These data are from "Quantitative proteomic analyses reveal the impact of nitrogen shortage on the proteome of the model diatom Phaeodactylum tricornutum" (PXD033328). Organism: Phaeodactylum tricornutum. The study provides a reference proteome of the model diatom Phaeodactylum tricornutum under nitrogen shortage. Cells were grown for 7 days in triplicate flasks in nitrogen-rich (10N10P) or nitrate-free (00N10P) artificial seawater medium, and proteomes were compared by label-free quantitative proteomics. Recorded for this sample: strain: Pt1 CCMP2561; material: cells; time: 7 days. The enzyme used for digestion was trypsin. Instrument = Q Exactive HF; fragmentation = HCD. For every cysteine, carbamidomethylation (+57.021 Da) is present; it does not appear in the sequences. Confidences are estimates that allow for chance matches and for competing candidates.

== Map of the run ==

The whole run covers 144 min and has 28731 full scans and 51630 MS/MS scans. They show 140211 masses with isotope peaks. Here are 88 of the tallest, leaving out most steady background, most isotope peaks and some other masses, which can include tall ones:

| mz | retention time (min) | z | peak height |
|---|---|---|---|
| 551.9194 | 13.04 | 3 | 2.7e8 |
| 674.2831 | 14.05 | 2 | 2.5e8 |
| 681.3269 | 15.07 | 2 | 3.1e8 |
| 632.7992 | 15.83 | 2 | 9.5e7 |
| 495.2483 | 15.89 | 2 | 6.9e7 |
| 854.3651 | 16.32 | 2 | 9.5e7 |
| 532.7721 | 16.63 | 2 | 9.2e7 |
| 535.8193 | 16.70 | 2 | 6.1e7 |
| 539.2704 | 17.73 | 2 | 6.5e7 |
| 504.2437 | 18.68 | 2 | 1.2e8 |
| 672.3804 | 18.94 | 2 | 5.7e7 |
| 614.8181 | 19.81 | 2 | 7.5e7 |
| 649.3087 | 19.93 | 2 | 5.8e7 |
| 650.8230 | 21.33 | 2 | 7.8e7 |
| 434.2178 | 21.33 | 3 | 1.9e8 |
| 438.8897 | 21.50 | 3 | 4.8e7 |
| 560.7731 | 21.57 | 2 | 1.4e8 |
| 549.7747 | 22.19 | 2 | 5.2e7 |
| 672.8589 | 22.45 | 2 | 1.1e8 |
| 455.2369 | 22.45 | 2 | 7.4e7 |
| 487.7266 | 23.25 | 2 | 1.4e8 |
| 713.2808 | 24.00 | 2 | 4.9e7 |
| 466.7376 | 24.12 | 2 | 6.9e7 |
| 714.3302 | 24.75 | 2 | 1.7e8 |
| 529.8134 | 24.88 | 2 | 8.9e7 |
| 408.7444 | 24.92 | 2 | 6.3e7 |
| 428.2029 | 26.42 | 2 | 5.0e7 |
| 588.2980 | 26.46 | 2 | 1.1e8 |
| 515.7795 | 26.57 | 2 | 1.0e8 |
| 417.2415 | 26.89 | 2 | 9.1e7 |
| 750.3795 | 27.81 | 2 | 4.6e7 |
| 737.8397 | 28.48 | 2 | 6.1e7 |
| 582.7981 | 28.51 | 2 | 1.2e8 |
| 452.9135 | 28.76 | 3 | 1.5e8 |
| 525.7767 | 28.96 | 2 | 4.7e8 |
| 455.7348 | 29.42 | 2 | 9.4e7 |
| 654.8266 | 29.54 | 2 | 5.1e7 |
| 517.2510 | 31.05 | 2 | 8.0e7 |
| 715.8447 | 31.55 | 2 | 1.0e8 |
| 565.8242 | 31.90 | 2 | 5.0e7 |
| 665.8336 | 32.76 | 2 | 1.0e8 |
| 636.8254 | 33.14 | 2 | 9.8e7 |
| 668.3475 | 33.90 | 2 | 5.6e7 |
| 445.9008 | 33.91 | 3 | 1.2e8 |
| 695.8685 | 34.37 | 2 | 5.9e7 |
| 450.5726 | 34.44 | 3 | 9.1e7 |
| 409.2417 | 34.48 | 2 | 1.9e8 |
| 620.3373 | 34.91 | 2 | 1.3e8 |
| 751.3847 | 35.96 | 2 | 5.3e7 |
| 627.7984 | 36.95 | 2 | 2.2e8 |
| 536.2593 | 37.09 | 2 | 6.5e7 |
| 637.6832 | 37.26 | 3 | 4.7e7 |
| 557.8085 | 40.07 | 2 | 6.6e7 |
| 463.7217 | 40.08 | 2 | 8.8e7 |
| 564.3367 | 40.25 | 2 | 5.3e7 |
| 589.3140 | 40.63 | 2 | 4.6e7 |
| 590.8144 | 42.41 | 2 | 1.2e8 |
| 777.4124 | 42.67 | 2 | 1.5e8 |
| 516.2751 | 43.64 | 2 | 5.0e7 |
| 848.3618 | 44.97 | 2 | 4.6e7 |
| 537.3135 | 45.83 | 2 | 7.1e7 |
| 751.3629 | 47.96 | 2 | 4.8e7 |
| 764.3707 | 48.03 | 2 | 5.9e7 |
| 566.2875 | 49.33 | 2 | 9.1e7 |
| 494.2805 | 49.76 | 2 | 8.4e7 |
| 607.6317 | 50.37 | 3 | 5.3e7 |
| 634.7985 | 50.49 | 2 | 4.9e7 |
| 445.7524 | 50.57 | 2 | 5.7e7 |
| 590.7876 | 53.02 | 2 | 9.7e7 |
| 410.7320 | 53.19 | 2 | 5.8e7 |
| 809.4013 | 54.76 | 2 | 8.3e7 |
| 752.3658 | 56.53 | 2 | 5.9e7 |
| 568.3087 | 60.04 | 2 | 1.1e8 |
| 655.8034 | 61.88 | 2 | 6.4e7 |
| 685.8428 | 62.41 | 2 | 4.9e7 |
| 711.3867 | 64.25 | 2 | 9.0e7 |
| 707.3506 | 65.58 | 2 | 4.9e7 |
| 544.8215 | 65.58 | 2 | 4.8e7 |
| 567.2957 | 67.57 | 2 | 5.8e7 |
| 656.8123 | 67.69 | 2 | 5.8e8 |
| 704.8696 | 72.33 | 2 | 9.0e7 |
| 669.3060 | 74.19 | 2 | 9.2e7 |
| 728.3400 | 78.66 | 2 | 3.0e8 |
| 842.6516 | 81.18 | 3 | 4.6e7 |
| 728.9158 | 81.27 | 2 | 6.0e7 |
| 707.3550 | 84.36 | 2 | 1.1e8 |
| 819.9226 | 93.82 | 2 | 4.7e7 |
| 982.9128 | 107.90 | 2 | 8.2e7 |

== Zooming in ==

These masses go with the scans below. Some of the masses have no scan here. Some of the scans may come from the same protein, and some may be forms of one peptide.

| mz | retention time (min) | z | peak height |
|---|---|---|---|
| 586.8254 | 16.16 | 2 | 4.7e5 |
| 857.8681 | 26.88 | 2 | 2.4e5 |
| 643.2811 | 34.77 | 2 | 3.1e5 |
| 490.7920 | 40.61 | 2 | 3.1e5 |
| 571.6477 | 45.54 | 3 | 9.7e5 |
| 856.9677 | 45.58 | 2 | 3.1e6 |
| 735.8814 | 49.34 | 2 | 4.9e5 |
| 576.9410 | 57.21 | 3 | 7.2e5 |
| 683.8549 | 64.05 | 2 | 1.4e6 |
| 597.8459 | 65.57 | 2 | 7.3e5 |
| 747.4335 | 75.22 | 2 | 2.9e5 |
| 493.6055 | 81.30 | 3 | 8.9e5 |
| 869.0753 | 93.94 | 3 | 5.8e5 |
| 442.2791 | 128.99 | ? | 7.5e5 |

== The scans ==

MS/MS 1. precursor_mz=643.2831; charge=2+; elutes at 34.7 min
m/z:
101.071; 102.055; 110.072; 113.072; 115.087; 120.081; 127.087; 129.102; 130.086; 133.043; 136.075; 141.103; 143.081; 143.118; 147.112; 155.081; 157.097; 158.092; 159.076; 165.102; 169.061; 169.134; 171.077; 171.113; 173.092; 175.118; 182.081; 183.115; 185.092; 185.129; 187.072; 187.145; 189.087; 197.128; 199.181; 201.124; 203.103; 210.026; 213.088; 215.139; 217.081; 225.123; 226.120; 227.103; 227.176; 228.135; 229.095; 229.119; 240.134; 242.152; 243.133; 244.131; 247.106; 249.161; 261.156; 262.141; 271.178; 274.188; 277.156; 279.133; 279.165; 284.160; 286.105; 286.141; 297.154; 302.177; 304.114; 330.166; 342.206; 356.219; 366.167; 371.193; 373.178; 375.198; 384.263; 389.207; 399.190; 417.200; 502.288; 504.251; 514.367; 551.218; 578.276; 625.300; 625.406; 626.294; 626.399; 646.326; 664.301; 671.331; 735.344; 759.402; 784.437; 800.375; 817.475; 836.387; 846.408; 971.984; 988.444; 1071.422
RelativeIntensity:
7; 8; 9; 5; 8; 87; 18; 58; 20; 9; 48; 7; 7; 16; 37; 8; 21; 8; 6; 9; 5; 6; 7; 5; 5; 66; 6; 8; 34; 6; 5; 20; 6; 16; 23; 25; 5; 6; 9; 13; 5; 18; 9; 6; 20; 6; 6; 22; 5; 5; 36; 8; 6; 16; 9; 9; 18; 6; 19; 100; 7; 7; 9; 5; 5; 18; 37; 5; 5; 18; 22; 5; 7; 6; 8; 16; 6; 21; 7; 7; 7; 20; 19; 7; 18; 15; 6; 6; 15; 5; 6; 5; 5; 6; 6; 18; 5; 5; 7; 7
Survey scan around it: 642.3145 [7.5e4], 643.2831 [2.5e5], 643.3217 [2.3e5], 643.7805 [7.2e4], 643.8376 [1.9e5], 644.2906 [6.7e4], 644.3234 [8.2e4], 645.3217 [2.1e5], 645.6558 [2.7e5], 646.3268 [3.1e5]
Labelled peaks: {"147.112": "y1", "262.141": "y2", "664.301": "y5", "836.387": "y7", "143.081": "b2", "551.218": "b5", "735.344": "b7", "129.102": "y1-H2O", "130.086": "y1-NH3", "244.131": "y2-H2O", "373.178": "y3-H2O", "115.087": "a2", "102.055": "immonium E", "120.081": "immonium F", "133.043": "immonium C(cam)"}
Potential peptides:
- AAFCTALCEDK [confident, 99%]
Protein: Ribokinase (PTTT1_LOCUS53960, A0A8J9SY54)

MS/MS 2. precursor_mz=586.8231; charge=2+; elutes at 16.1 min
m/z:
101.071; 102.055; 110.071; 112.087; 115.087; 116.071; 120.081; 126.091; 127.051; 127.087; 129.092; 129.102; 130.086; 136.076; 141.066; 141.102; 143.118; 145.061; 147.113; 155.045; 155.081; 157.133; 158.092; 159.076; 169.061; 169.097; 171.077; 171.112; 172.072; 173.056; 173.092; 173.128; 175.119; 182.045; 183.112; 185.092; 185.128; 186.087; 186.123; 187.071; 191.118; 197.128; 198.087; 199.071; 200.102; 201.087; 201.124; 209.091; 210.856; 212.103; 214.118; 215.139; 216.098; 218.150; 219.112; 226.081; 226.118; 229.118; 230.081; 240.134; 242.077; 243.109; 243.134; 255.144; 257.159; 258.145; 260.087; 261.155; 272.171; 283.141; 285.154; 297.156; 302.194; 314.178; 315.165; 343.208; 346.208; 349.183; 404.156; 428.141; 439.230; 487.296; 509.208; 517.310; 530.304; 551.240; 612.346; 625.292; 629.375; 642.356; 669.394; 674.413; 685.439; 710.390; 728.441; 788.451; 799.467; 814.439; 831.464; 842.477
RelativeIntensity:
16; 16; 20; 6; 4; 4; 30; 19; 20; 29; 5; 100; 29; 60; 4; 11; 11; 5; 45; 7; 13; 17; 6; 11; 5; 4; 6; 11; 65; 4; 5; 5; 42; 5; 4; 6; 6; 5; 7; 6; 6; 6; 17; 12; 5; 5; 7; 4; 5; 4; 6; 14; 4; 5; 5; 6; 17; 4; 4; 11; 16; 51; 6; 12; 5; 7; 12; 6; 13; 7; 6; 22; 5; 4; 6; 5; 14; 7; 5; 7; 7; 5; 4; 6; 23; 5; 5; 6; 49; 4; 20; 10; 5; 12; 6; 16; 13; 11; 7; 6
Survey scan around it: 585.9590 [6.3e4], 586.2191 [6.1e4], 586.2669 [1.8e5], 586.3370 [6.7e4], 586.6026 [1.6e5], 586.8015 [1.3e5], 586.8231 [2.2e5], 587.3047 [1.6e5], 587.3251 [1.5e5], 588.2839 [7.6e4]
Labelled peaks: {"147.113": "y1", "346.208": "y3", "517.310": "y4", "831.464": "y7", "172.072": "b2", "243.109": "b3", "129.102": "y1-H2O", "130.086": "y1-NH3", "257.159": "y2-H2O", "258.145": "y2-NH3", "814.439": "y7-NH3", "155.045": "b2-NH3", "226.081": "b3-NH3", "101.071": "immonium Q"}
Potential peptides:
- GNAVNSIK[+43.0058]AQK [probable, 90%]
Protein: Violaxanthin deepoxidase (VDE, B7FUR6)

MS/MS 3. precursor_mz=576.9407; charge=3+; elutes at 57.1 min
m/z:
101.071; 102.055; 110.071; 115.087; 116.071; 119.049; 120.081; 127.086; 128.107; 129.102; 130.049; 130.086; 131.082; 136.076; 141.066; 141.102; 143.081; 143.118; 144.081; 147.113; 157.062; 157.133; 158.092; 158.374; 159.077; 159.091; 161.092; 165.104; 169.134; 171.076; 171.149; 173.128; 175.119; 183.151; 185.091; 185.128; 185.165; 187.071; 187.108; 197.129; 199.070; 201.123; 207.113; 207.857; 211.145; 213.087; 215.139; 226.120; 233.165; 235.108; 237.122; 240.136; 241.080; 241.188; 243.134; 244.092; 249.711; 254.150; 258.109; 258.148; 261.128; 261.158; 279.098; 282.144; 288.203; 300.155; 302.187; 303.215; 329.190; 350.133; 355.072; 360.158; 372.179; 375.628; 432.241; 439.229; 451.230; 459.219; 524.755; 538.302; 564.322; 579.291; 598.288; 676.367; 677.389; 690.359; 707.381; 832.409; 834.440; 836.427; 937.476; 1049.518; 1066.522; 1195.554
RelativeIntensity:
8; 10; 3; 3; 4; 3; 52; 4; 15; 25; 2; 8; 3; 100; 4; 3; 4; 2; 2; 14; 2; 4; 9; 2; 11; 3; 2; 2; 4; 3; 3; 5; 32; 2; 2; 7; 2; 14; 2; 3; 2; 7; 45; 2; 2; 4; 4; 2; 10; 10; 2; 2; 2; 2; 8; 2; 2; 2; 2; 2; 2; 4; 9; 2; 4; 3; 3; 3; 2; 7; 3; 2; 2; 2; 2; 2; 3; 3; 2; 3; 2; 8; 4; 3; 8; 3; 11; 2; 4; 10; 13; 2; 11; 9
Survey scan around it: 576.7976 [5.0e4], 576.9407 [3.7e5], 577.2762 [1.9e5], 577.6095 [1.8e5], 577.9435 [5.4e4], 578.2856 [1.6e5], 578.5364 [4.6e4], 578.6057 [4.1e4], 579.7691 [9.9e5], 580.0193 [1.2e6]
Labelled peaks: {"175.119": "y1", "451.230": "y3", "226.120": "y3^2", "579.291": "y4", "707.381": "y5", "836.427": "y6", "937.476": "y7", "1066.522": "y8", "1195.554": "y9", "598.288": "y9^2", "235.108": "b2", "350.133": "b3", "158.092": "y1-NH3", "690.359": "y5-NH3", "524.755": "y8-H2O^2", "207.113": "a2", "157.133": "int AL-CO", "159.077": "int DA-CO", "185.128": "int AL", "187.071": "int DA", "215.139": "int LE-CO", "243.134": "int LE", "279.098": "int YD", "300.155": "int DAL", "372.179": "int LEE", "101.071": "immonium Q", "102.055": "immonium E", "120.081": "immonium F", "136.076": "immonium Y"}
Potential peptides:
- AYDALEETEKQFER [confident, 99%]
Protein: Violaxanthin deepoxidase (VDE, B7FUR6)

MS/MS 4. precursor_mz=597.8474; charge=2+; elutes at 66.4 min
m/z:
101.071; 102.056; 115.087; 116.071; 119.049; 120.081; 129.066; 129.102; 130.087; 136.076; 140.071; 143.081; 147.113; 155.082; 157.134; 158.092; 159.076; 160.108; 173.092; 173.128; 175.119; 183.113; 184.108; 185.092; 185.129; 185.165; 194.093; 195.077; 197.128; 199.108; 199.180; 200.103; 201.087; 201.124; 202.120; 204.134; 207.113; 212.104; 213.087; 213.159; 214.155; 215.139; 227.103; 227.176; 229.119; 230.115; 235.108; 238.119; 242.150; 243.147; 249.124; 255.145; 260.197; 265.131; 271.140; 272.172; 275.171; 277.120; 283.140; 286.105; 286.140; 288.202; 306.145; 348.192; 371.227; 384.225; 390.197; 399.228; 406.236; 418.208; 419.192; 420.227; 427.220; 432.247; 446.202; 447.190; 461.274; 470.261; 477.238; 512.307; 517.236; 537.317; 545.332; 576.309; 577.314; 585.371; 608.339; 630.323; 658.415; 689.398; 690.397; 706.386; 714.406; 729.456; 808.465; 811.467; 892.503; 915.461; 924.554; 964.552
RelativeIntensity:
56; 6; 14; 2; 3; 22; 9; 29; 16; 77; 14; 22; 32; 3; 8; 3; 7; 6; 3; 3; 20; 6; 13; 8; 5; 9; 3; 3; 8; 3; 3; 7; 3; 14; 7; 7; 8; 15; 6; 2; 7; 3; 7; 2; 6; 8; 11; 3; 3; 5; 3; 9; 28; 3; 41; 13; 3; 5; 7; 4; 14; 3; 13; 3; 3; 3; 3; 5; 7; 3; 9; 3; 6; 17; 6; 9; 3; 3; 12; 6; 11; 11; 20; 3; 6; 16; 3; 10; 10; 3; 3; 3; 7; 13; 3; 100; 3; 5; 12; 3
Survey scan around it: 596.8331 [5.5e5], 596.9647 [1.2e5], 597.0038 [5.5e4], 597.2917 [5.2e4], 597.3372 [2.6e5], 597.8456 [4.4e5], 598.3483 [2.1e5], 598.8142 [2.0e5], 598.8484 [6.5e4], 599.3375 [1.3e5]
Labelled peaks: {"175.119": "y1", "272.172": "y2", "585.371": "y5", "811.467": "y7", "406.236": "y7^2", "924.554": "y8", "143.081": "b2", "271.140": "b3", "384.225": "b4", "158.092": "y1-NH3", "255.145": "y2-NH3", "115.087": "a2", "243.147": "a3", "427.220": "int LPES", "101.071": "immonium Q", "102.056": "immonium E"}
Potential peptides:
- AAQLPESLLPR [confident, 99%]
Protein: Violaxanthin deepoxidase (VDE, B7FUR6)

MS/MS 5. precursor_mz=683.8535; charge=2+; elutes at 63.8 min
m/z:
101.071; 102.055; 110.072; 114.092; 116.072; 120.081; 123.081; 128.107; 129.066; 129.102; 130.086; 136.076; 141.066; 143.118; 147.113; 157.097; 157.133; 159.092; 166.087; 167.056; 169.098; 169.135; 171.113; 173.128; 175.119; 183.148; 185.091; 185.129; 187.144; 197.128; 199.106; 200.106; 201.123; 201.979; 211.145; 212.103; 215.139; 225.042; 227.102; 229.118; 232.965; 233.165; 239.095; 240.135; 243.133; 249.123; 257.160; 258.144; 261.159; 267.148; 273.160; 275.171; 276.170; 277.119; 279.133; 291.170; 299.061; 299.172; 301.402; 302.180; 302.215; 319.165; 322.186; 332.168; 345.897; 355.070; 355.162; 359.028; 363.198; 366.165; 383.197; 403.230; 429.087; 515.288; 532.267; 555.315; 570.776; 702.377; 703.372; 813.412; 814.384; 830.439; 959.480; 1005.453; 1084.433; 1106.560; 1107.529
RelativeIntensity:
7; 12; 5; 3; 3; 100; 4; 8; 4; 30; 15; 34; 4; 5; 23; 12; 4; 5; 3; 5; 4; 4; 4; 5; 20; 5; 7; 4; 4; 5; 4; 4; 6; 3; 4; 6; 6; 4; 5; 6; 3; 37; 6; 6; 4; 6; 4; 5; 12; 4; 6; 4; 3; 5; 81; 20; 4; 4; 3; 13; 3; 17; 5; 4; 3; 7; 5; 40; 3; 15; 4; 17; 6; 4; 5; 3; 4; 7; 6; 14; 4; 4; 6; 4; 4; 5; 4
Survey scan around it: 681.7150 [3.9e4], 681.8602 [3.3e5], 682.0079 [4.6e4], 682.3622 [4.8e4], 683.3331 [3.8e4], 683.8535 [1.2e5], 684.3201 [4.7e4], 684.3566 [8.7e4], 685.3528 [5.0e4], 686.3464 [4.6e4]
Labelled peaks: {"147.113": "y1", "275.171": "y2", "403.230": "y4", "532.267": "y5", "702.377": "y7", "830.439": "y8", "959.480": "y9", "261.159": "b2", "129.102": "y1-H2O", "130.086": "y1-NH3", "257.160": "y2-H2O", "258.144": "y2-NH3", "813.412": "y8-NH3", "233.165": "a2", "299.172": "int QGL", "101.071": "immonium Q", "102.055": "immonium E", "120.081": "immonium F"}
Potential peptides:
- LFFEQGLEGAQK [confident, 99%]
Protein: Violaxanthin deepoxidase (VDE, B7FUR6)

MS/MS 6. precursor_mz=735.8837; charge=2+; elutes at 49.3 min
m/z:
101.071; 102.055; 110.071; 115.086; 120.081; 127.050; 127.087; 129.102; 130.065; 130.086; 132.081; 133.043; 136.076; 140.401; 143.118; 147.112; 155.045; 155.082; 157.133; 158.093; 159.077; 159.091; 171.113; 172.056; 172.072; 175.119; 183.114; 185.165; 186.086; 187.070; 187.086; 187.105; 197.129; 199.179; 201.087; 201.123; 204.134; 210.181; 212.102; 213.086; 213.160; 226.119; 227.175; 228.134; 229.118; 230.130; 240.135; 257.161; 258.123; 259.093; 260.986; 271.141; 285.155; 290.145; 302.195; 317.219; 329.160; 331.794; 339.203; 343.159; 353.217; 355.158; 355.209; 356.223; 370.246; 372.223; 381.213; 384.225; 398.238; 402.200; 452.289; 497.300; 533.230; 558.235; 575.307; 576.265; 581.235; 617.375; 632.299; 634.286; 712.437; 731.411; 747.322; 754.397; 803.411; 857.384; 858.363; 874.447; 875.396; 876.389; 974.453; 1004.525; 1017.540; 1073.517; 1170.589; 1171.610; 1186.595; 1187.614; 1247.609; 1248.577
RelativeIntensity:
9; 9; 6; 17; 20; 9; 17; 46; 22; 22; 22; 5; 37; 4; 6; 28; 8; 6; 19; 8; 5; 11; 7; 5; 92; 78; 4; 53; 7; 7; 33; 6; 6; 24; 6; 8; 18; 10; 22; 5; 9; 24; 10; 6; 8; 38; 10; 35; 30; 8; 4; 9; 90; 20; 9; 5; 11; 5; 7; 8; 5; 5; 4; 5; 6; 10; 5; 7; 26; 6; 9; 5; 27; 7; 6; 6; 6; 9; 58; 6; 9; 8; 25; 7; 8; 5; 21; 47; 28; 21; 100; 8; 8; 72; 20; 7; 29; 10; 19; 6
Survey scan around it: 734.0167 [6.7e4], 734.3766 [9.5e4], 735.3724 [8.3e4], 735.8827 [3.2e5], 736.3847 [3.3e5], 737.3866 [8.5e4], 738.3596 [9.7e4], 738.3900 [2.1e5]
Labelled peaks: {"175.119": "y1", "290.145": "y2", "533.230": "y5", "632.299": "y6", "747.322": "y7", "875.396": "y8", "974.453": "y9", "1073.517": "y10", "1186.595": "y11", "172.072": "b2", "285.155": "b3", "398.238": "b4", "497.300": "b5", "158.093": "y1-NH3", "857.384": "y8-H2O", "858.363": "y8-NH3", "155.045": "b2-NH3", "381.213": "b4-NH3", "257.161": "a3", "370.246": "a4", "159.077": "int GE-CO", "185.165": "int LV-CO", "187.070": "int GE", "199.179": "int IL-CO", "213.160": "int LV", "227.175": "int IL", "228.134": "int NI", "343.159": "int VQD", "101.071": "immonium Q", "102.055": "immonium E"}
Potential peptides:
- GNILVVQDVGGEDR [confident, 99%]
Protein: Ribokinase (PTTT1_LOCUS53960, A0A8J9SY54)

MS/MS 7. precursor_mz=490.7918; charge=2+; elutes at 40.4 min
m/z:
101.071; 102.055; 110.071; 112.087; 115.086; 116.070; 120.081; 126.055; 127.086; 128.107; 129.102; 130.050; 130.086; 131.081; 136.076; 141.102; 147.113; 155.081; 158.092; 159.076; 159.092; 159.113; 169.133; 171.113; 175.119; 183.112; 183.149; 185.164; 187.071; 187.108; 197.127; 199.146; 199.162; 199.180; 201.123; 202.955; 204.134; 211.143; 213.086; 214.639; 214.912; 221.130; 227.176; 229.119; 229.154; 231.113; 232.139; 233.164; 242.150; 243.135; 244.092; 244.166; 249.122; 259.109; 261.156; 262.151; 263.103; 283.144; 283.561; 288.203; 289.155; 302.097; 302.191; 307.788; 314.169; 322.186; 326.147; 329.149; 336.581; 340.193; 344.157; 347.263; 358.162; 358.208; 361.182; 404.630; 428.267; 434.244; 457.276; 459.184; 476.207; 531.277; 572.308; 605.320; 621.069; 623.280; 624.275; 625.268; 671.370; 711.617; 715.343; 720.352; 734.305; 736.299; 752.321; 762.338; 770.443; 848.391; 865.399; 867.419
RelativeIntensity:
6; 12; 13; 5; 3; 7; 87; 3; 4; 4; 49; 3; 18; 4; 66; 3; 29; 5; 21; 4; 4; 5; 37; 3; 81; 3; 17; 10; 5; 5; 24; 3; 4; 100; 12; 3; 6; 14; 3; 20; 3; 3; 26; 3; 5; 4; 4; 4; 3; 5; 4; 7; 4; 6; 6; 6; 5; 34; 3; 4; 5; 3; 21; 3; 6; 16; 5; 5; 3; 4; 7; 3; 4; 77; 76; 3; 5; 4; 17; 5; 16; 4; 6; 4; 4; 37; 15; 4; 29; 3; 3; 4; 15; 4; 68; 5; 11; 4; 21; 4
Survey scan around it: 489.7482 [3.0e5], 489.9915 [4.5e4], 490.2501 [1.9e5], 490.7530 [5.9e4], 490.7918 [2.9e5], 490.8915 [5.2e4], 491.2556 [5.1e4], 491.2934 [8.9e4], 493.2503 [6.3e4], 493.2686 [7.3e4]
Labelled peaks: {"147.113": "y1", "204.134": "y2", "261.156": "y3", "358.208": "y4", "457.276": "y5", "572.308": "y6", "671.370": "y7", "770.443": "y8", "434.244": "y9^2", "211.143": "b2", "129.102": "y1-H2O", "130.086": "y1-NH3", "187.108": "y2-NH3", "183.149": "a2"}
Potential peptides:
- LPVVDVPGGK [confident, 99%]
Protein: Ribokinase (PTTT1_LOCUS53960, A0A8J9SY54)

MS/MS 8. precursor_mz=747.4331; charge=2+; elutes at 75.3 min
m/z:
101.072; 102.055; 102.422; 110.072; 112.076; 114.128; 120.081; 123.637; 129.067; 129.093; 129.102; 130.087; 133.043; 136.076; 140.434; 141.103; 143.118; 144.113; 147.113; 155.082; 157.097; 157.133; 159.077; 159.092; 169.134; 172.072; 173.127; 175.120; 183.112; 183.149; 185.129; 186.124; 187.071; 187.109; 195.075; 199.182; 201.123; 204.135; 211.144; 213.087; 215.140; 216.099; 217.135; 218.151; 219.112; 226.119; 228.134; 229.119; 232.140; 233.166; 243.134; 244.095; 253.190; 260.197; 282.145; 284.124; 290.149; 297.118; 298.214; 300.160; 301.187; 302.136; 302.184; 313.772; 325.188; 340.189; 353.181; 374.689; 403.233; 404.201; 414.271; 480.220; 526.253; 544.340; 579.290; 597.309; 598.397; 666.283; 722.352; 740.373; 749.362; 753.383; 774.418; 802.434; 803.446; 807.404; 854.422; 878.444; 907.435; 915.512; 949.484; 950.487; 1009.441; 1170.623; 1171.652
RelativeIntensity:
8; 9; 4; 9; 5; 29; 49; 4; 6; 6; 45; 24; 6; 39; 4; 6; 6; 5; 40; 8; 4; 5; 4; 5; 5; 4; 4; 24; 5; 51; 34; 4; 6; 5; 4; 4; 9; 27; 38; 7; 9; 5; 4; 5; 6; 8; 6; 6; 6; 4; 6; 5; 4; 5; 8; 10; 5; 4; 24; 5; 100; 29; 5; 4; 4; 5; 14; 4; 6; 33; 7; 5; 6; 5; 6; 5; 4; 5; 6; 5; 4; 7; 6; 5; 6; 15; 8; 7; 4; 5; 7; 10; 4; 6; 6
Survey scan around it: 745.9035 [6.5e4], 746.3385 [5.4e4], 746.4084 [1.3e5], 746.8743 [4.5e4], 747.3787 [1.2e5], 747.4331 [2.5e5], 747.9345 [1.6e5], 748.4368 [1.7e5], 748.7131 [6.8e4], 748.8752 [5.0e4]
Labelled peaks: {"147.113": "y1", "204.135": "y2", "301.187": "y3", "414.271": "y4", "211.144": "b2", "753.383": "b7", "129.102": "y1-H2O", "130.087": "y1-NH3", "186.124": "y2-H2O", "187.109": "y2-NH3", "950.487": "b9-NH3", "183.149": "a2", "340.189": "int PIE", "526.253": "int PIEGE", "102.055": "immonium E"}
Potential peptides:
- IPIEGENLTLLPGK [probable, 85%]
Protein: Ribokinase (PTTT1_LOCUS53960, A0A8J9SY54)

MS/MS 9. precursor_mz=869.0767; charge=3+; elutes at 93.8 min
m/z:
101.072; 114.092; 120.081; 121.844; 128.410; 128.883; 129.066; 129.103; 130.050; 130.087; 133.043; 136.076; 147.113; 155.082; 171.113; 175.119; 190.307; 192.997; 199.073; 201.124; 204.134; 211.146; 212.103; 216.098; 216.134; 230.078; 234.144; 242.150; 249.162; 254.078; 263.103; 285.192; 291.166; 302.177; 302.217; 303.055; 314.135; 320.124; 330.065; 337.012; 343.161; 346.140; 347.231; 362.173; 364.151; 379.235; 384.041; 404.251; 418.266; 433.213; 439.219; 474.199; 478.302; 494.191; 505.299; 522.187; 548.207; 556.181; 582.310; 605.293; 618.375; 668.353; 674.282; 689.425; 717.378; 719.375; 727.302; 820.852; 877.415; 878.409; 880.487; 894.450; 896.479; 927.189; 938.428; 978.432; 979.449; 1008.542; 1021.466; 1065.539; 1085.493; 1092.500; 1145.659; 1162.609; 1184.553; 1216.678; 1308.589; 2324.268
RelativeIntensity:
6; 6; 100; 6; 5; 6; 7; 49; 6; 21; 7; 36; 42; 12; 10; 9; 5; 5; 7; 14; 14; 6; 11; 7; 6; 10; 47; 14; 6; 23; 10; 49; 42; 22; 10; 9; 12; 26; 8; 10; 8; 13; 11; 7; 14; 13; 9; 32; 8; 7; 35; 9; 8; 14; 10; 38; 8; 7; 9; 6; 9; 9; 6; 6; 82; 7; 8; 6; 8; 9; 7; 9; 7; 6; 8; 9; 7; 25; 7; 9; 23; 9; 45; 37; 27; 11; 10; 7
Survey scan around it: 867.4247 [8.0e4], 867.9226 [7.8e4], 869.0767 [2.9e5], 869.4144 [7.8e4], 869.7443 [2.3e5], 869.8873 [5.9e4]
Labelled peaks: {"147.113": "y1", "204.134": "y2", "291.166": "y3", "404.251": "y4", "717.378": "y7", "877.415": "y8", "1092.500": "y10", "171.113": "b2", "433.213": "b4", "938.428": "b8", "1085.493": "b9", "1184.553": "b10", "129.103": "y1-H2O", "130.087": "y1-NH3", "314.135": "int PTD", "320.124": "int GFD", "362.173": "int DFV", "120.081": "immonium F", "133.043": "immonium C(cam)"}
Potential peptides:
- IGFDFDKDFVITDNTCPTDLSGK [confident, 99%]
Protein: Violaxanthin deepoxidase (VDE, B7FUR6)

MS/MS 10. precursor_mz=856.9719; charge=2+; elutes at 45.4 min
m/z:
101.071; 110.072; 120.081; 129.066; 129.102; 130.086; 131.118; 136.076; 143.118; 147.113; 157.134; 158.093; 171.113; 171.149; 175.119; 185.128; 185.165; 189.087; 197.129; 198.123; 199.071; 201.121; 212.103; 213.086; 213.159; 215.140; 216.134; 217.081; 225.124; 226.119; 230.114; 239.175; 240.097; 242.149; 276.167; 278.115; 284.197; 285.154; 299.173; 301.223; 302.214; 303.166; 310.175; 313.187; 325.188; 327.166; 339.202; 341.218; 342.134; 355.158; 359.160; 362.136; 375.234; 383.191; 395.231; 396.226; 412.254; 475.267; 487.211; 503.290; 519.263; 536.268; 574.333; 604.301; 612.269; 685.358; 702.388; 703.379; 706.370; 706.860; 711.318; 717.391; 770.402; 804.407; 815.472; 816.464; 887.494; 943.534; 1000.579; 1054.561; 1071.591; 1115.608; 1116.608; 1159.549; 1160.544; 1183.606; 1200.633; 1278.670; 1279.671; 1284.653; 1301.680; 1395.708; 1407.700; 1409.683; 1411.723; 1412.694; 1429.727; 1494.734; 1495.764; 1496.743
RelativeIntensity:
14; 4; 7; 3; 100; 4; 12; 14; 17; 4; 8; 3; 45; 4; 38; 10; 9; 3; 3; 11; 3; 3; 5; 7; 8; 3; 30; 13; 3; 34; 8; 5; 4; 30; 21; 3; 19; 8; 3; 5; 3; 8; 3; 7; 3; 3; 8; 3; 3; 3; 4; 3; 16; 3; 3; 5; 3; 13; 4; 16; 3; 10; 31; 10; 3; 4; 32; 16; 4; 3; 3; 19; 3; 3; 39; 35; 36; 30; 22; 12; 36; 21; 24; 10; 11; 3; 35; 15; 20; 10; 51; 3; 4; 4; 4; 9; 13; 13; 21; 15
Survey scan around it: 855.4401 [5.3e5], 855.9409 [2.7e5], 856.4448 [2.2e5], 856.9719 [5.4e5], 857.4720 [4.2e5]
Labelled peaks: {"175.119": "y1", "276.167": "y2", "375.234": "y3", "503.290": "y4", "574.333": "y5", "702.388": "y6", "815.472": "y7", "943.534": "y8", "1071.591": "y9", "1200.633": "y10", "1301.680": "y11", "1429.727": "y12", "171.113": "b2", "284.197": "b3", "412.254": "b4", "770.402": "b7", "158.093": "y1-NH3", "685.358": "y6-NH3", "1054.561": "y9-NH3", "1183.606": "y10-NH3", "1284.653": "y11-NH3", "1411.723": "y12-H2O", "706.370": "y12-H2O^2", "706.860": "y12-NH3^2", "395.231": "b4-NH3", "143.118": "a2", "299.173": "int AQV", "313.187": "int ALQ", "487.211": "int QTEQ", "101.071": "immonium Q"}
Potential peptides:
- VALQTEQQLQAQVTR [confident, 99%]
Protein: Violaxanthin deepoxidase (VDE, B7FUR6)
Apparently also in the isolation window: SKSEYDIAVIETQAR/2 at m/z 855.44, with b2 216.134, b3 303.166, y5 604.301, y6 717.391, y8 887.494, y9 1000.579, y10 1115.608, y11 1278.670, y13 1494.734

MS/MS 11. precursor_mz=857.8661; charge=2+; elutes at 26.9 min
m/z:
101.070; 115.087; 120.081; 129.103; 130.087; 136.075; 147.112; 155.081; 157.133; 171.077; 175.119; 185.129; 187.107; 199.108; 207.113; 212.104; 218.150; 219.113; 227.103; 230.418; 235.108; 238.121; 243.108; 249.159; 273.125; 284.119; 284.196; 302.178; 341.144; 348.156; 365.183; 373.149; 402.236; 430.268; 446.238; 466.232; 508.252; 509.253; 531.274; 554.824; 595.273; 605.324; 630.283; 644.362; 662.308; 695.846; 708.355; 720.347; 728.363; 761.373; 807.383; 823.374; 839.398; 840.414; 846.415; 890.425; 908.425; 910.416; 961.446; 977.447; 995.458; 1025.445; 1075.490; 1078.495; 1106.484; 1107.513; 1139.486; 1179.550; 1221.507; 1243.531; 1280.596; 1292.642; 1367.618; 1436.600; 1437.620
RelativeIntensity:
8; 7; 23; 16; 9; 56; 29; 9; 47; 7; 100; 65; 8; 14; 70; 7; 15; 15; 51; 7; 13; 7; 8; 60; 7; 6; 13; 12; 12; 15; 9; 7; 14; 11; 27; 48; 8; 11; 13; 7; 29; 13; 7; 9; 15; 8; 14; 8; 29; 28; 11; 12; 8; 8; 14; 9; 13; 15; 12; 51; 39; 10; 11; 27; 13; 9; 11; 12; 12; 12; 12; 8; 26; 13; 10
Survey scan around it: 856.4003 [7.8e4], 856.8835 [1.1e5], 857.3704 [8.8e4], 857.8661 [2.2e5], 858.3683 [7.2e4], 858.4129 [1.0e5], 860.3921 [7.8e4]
Labelled peaks: {"147.112": "y1", "218.150": "y2", "365.183": "y3", "466.232": "y4", "595.273": "y5", "708.355": "y6", "823.374": "y7", "910.416": "y8", "1025.445": "y9", "1139.486": "y10", "235.108": "b2", "129.103": "y1-H2O", "130.087": "y1-NH3", "348.156": "y3-NH3", "402.236": "y4-CH4SO", "531.274": "y5-CH4SO", "644.362": "y6-CH4SO", "846.415": "y8-CH4SO", "961.446": "y9-CH4SO", "1075.490": "y10-CH4SO", "207.113": "a2", "212.104": "int GGP", "341.144": "int PEN", "120.081": "immonium F"}
Potential peptides:
- SFGGPENDSDIETM[+15.9949]AK with an M+1 precursor [confident, 99%]
Protein: Ribokinase (PTTT1_LOCUS53960, A0A8J9SY54)

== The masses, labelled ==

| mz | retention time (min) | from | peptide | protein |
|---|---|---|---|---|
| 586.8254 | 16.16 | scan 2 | GNAVNSIK[+43.0058]AQK | VDE |
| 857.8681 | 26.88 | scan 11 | SFGGPENDSDIETM[+15.9949]AK with an M+1 precursor | Ribokinase (A0A8J9SY54) |
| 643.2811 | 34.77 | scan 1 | AAFCTALCEDK | Ribokinase (A0A8J9SY54) |
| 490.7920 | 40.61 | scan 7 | LPVVDVPGGK | Ribokinase (A0A8J9SY54) |
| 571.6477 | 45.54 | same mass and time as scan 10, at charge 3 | VALQTEQQLQAQVTR | VDE |
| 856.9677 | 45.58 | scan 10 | VALQTEQQLQAQVTR | VDE |
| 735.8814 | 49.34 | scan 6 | GNILVVQDVGGEDR | Ribokinase (A0A8J9SY54) |
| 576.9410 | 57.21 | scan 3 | AYDALEETEKQFER | VDE |
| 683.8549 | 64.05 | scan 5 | LFFEQGLEGAQK | VDE |
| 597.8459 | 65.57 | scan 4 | AAQLPESLLPR | VDE |
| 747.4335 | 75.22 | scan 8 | IPIEGENLTLLPGK | Ribokinase (A0A8J9SY54) |
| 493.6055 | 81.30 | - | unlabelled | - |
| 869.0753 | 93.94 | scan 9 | IGFDFDKDFVITDNTCPTDLSGK | VDE |
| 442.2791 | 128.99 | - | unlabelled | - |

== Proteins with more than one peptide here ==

- Scans 1, 6, 7, 8 and 11: 5 peptides of Ribokinase (PTTT1_LOCUS53960, A0A8J9SY54). These scans cover residues 50-73, 210-223, 249-264 and 315-325 of its 709 residues.
- Scans 2, 3, 4, 5, 9 and 10: 6 peptides of Violaxanthin deepoxidase (VDE, B7FUR6). These scans cover residues 326-336, 344-366, 379-393 and 396-432 of its 437 residues.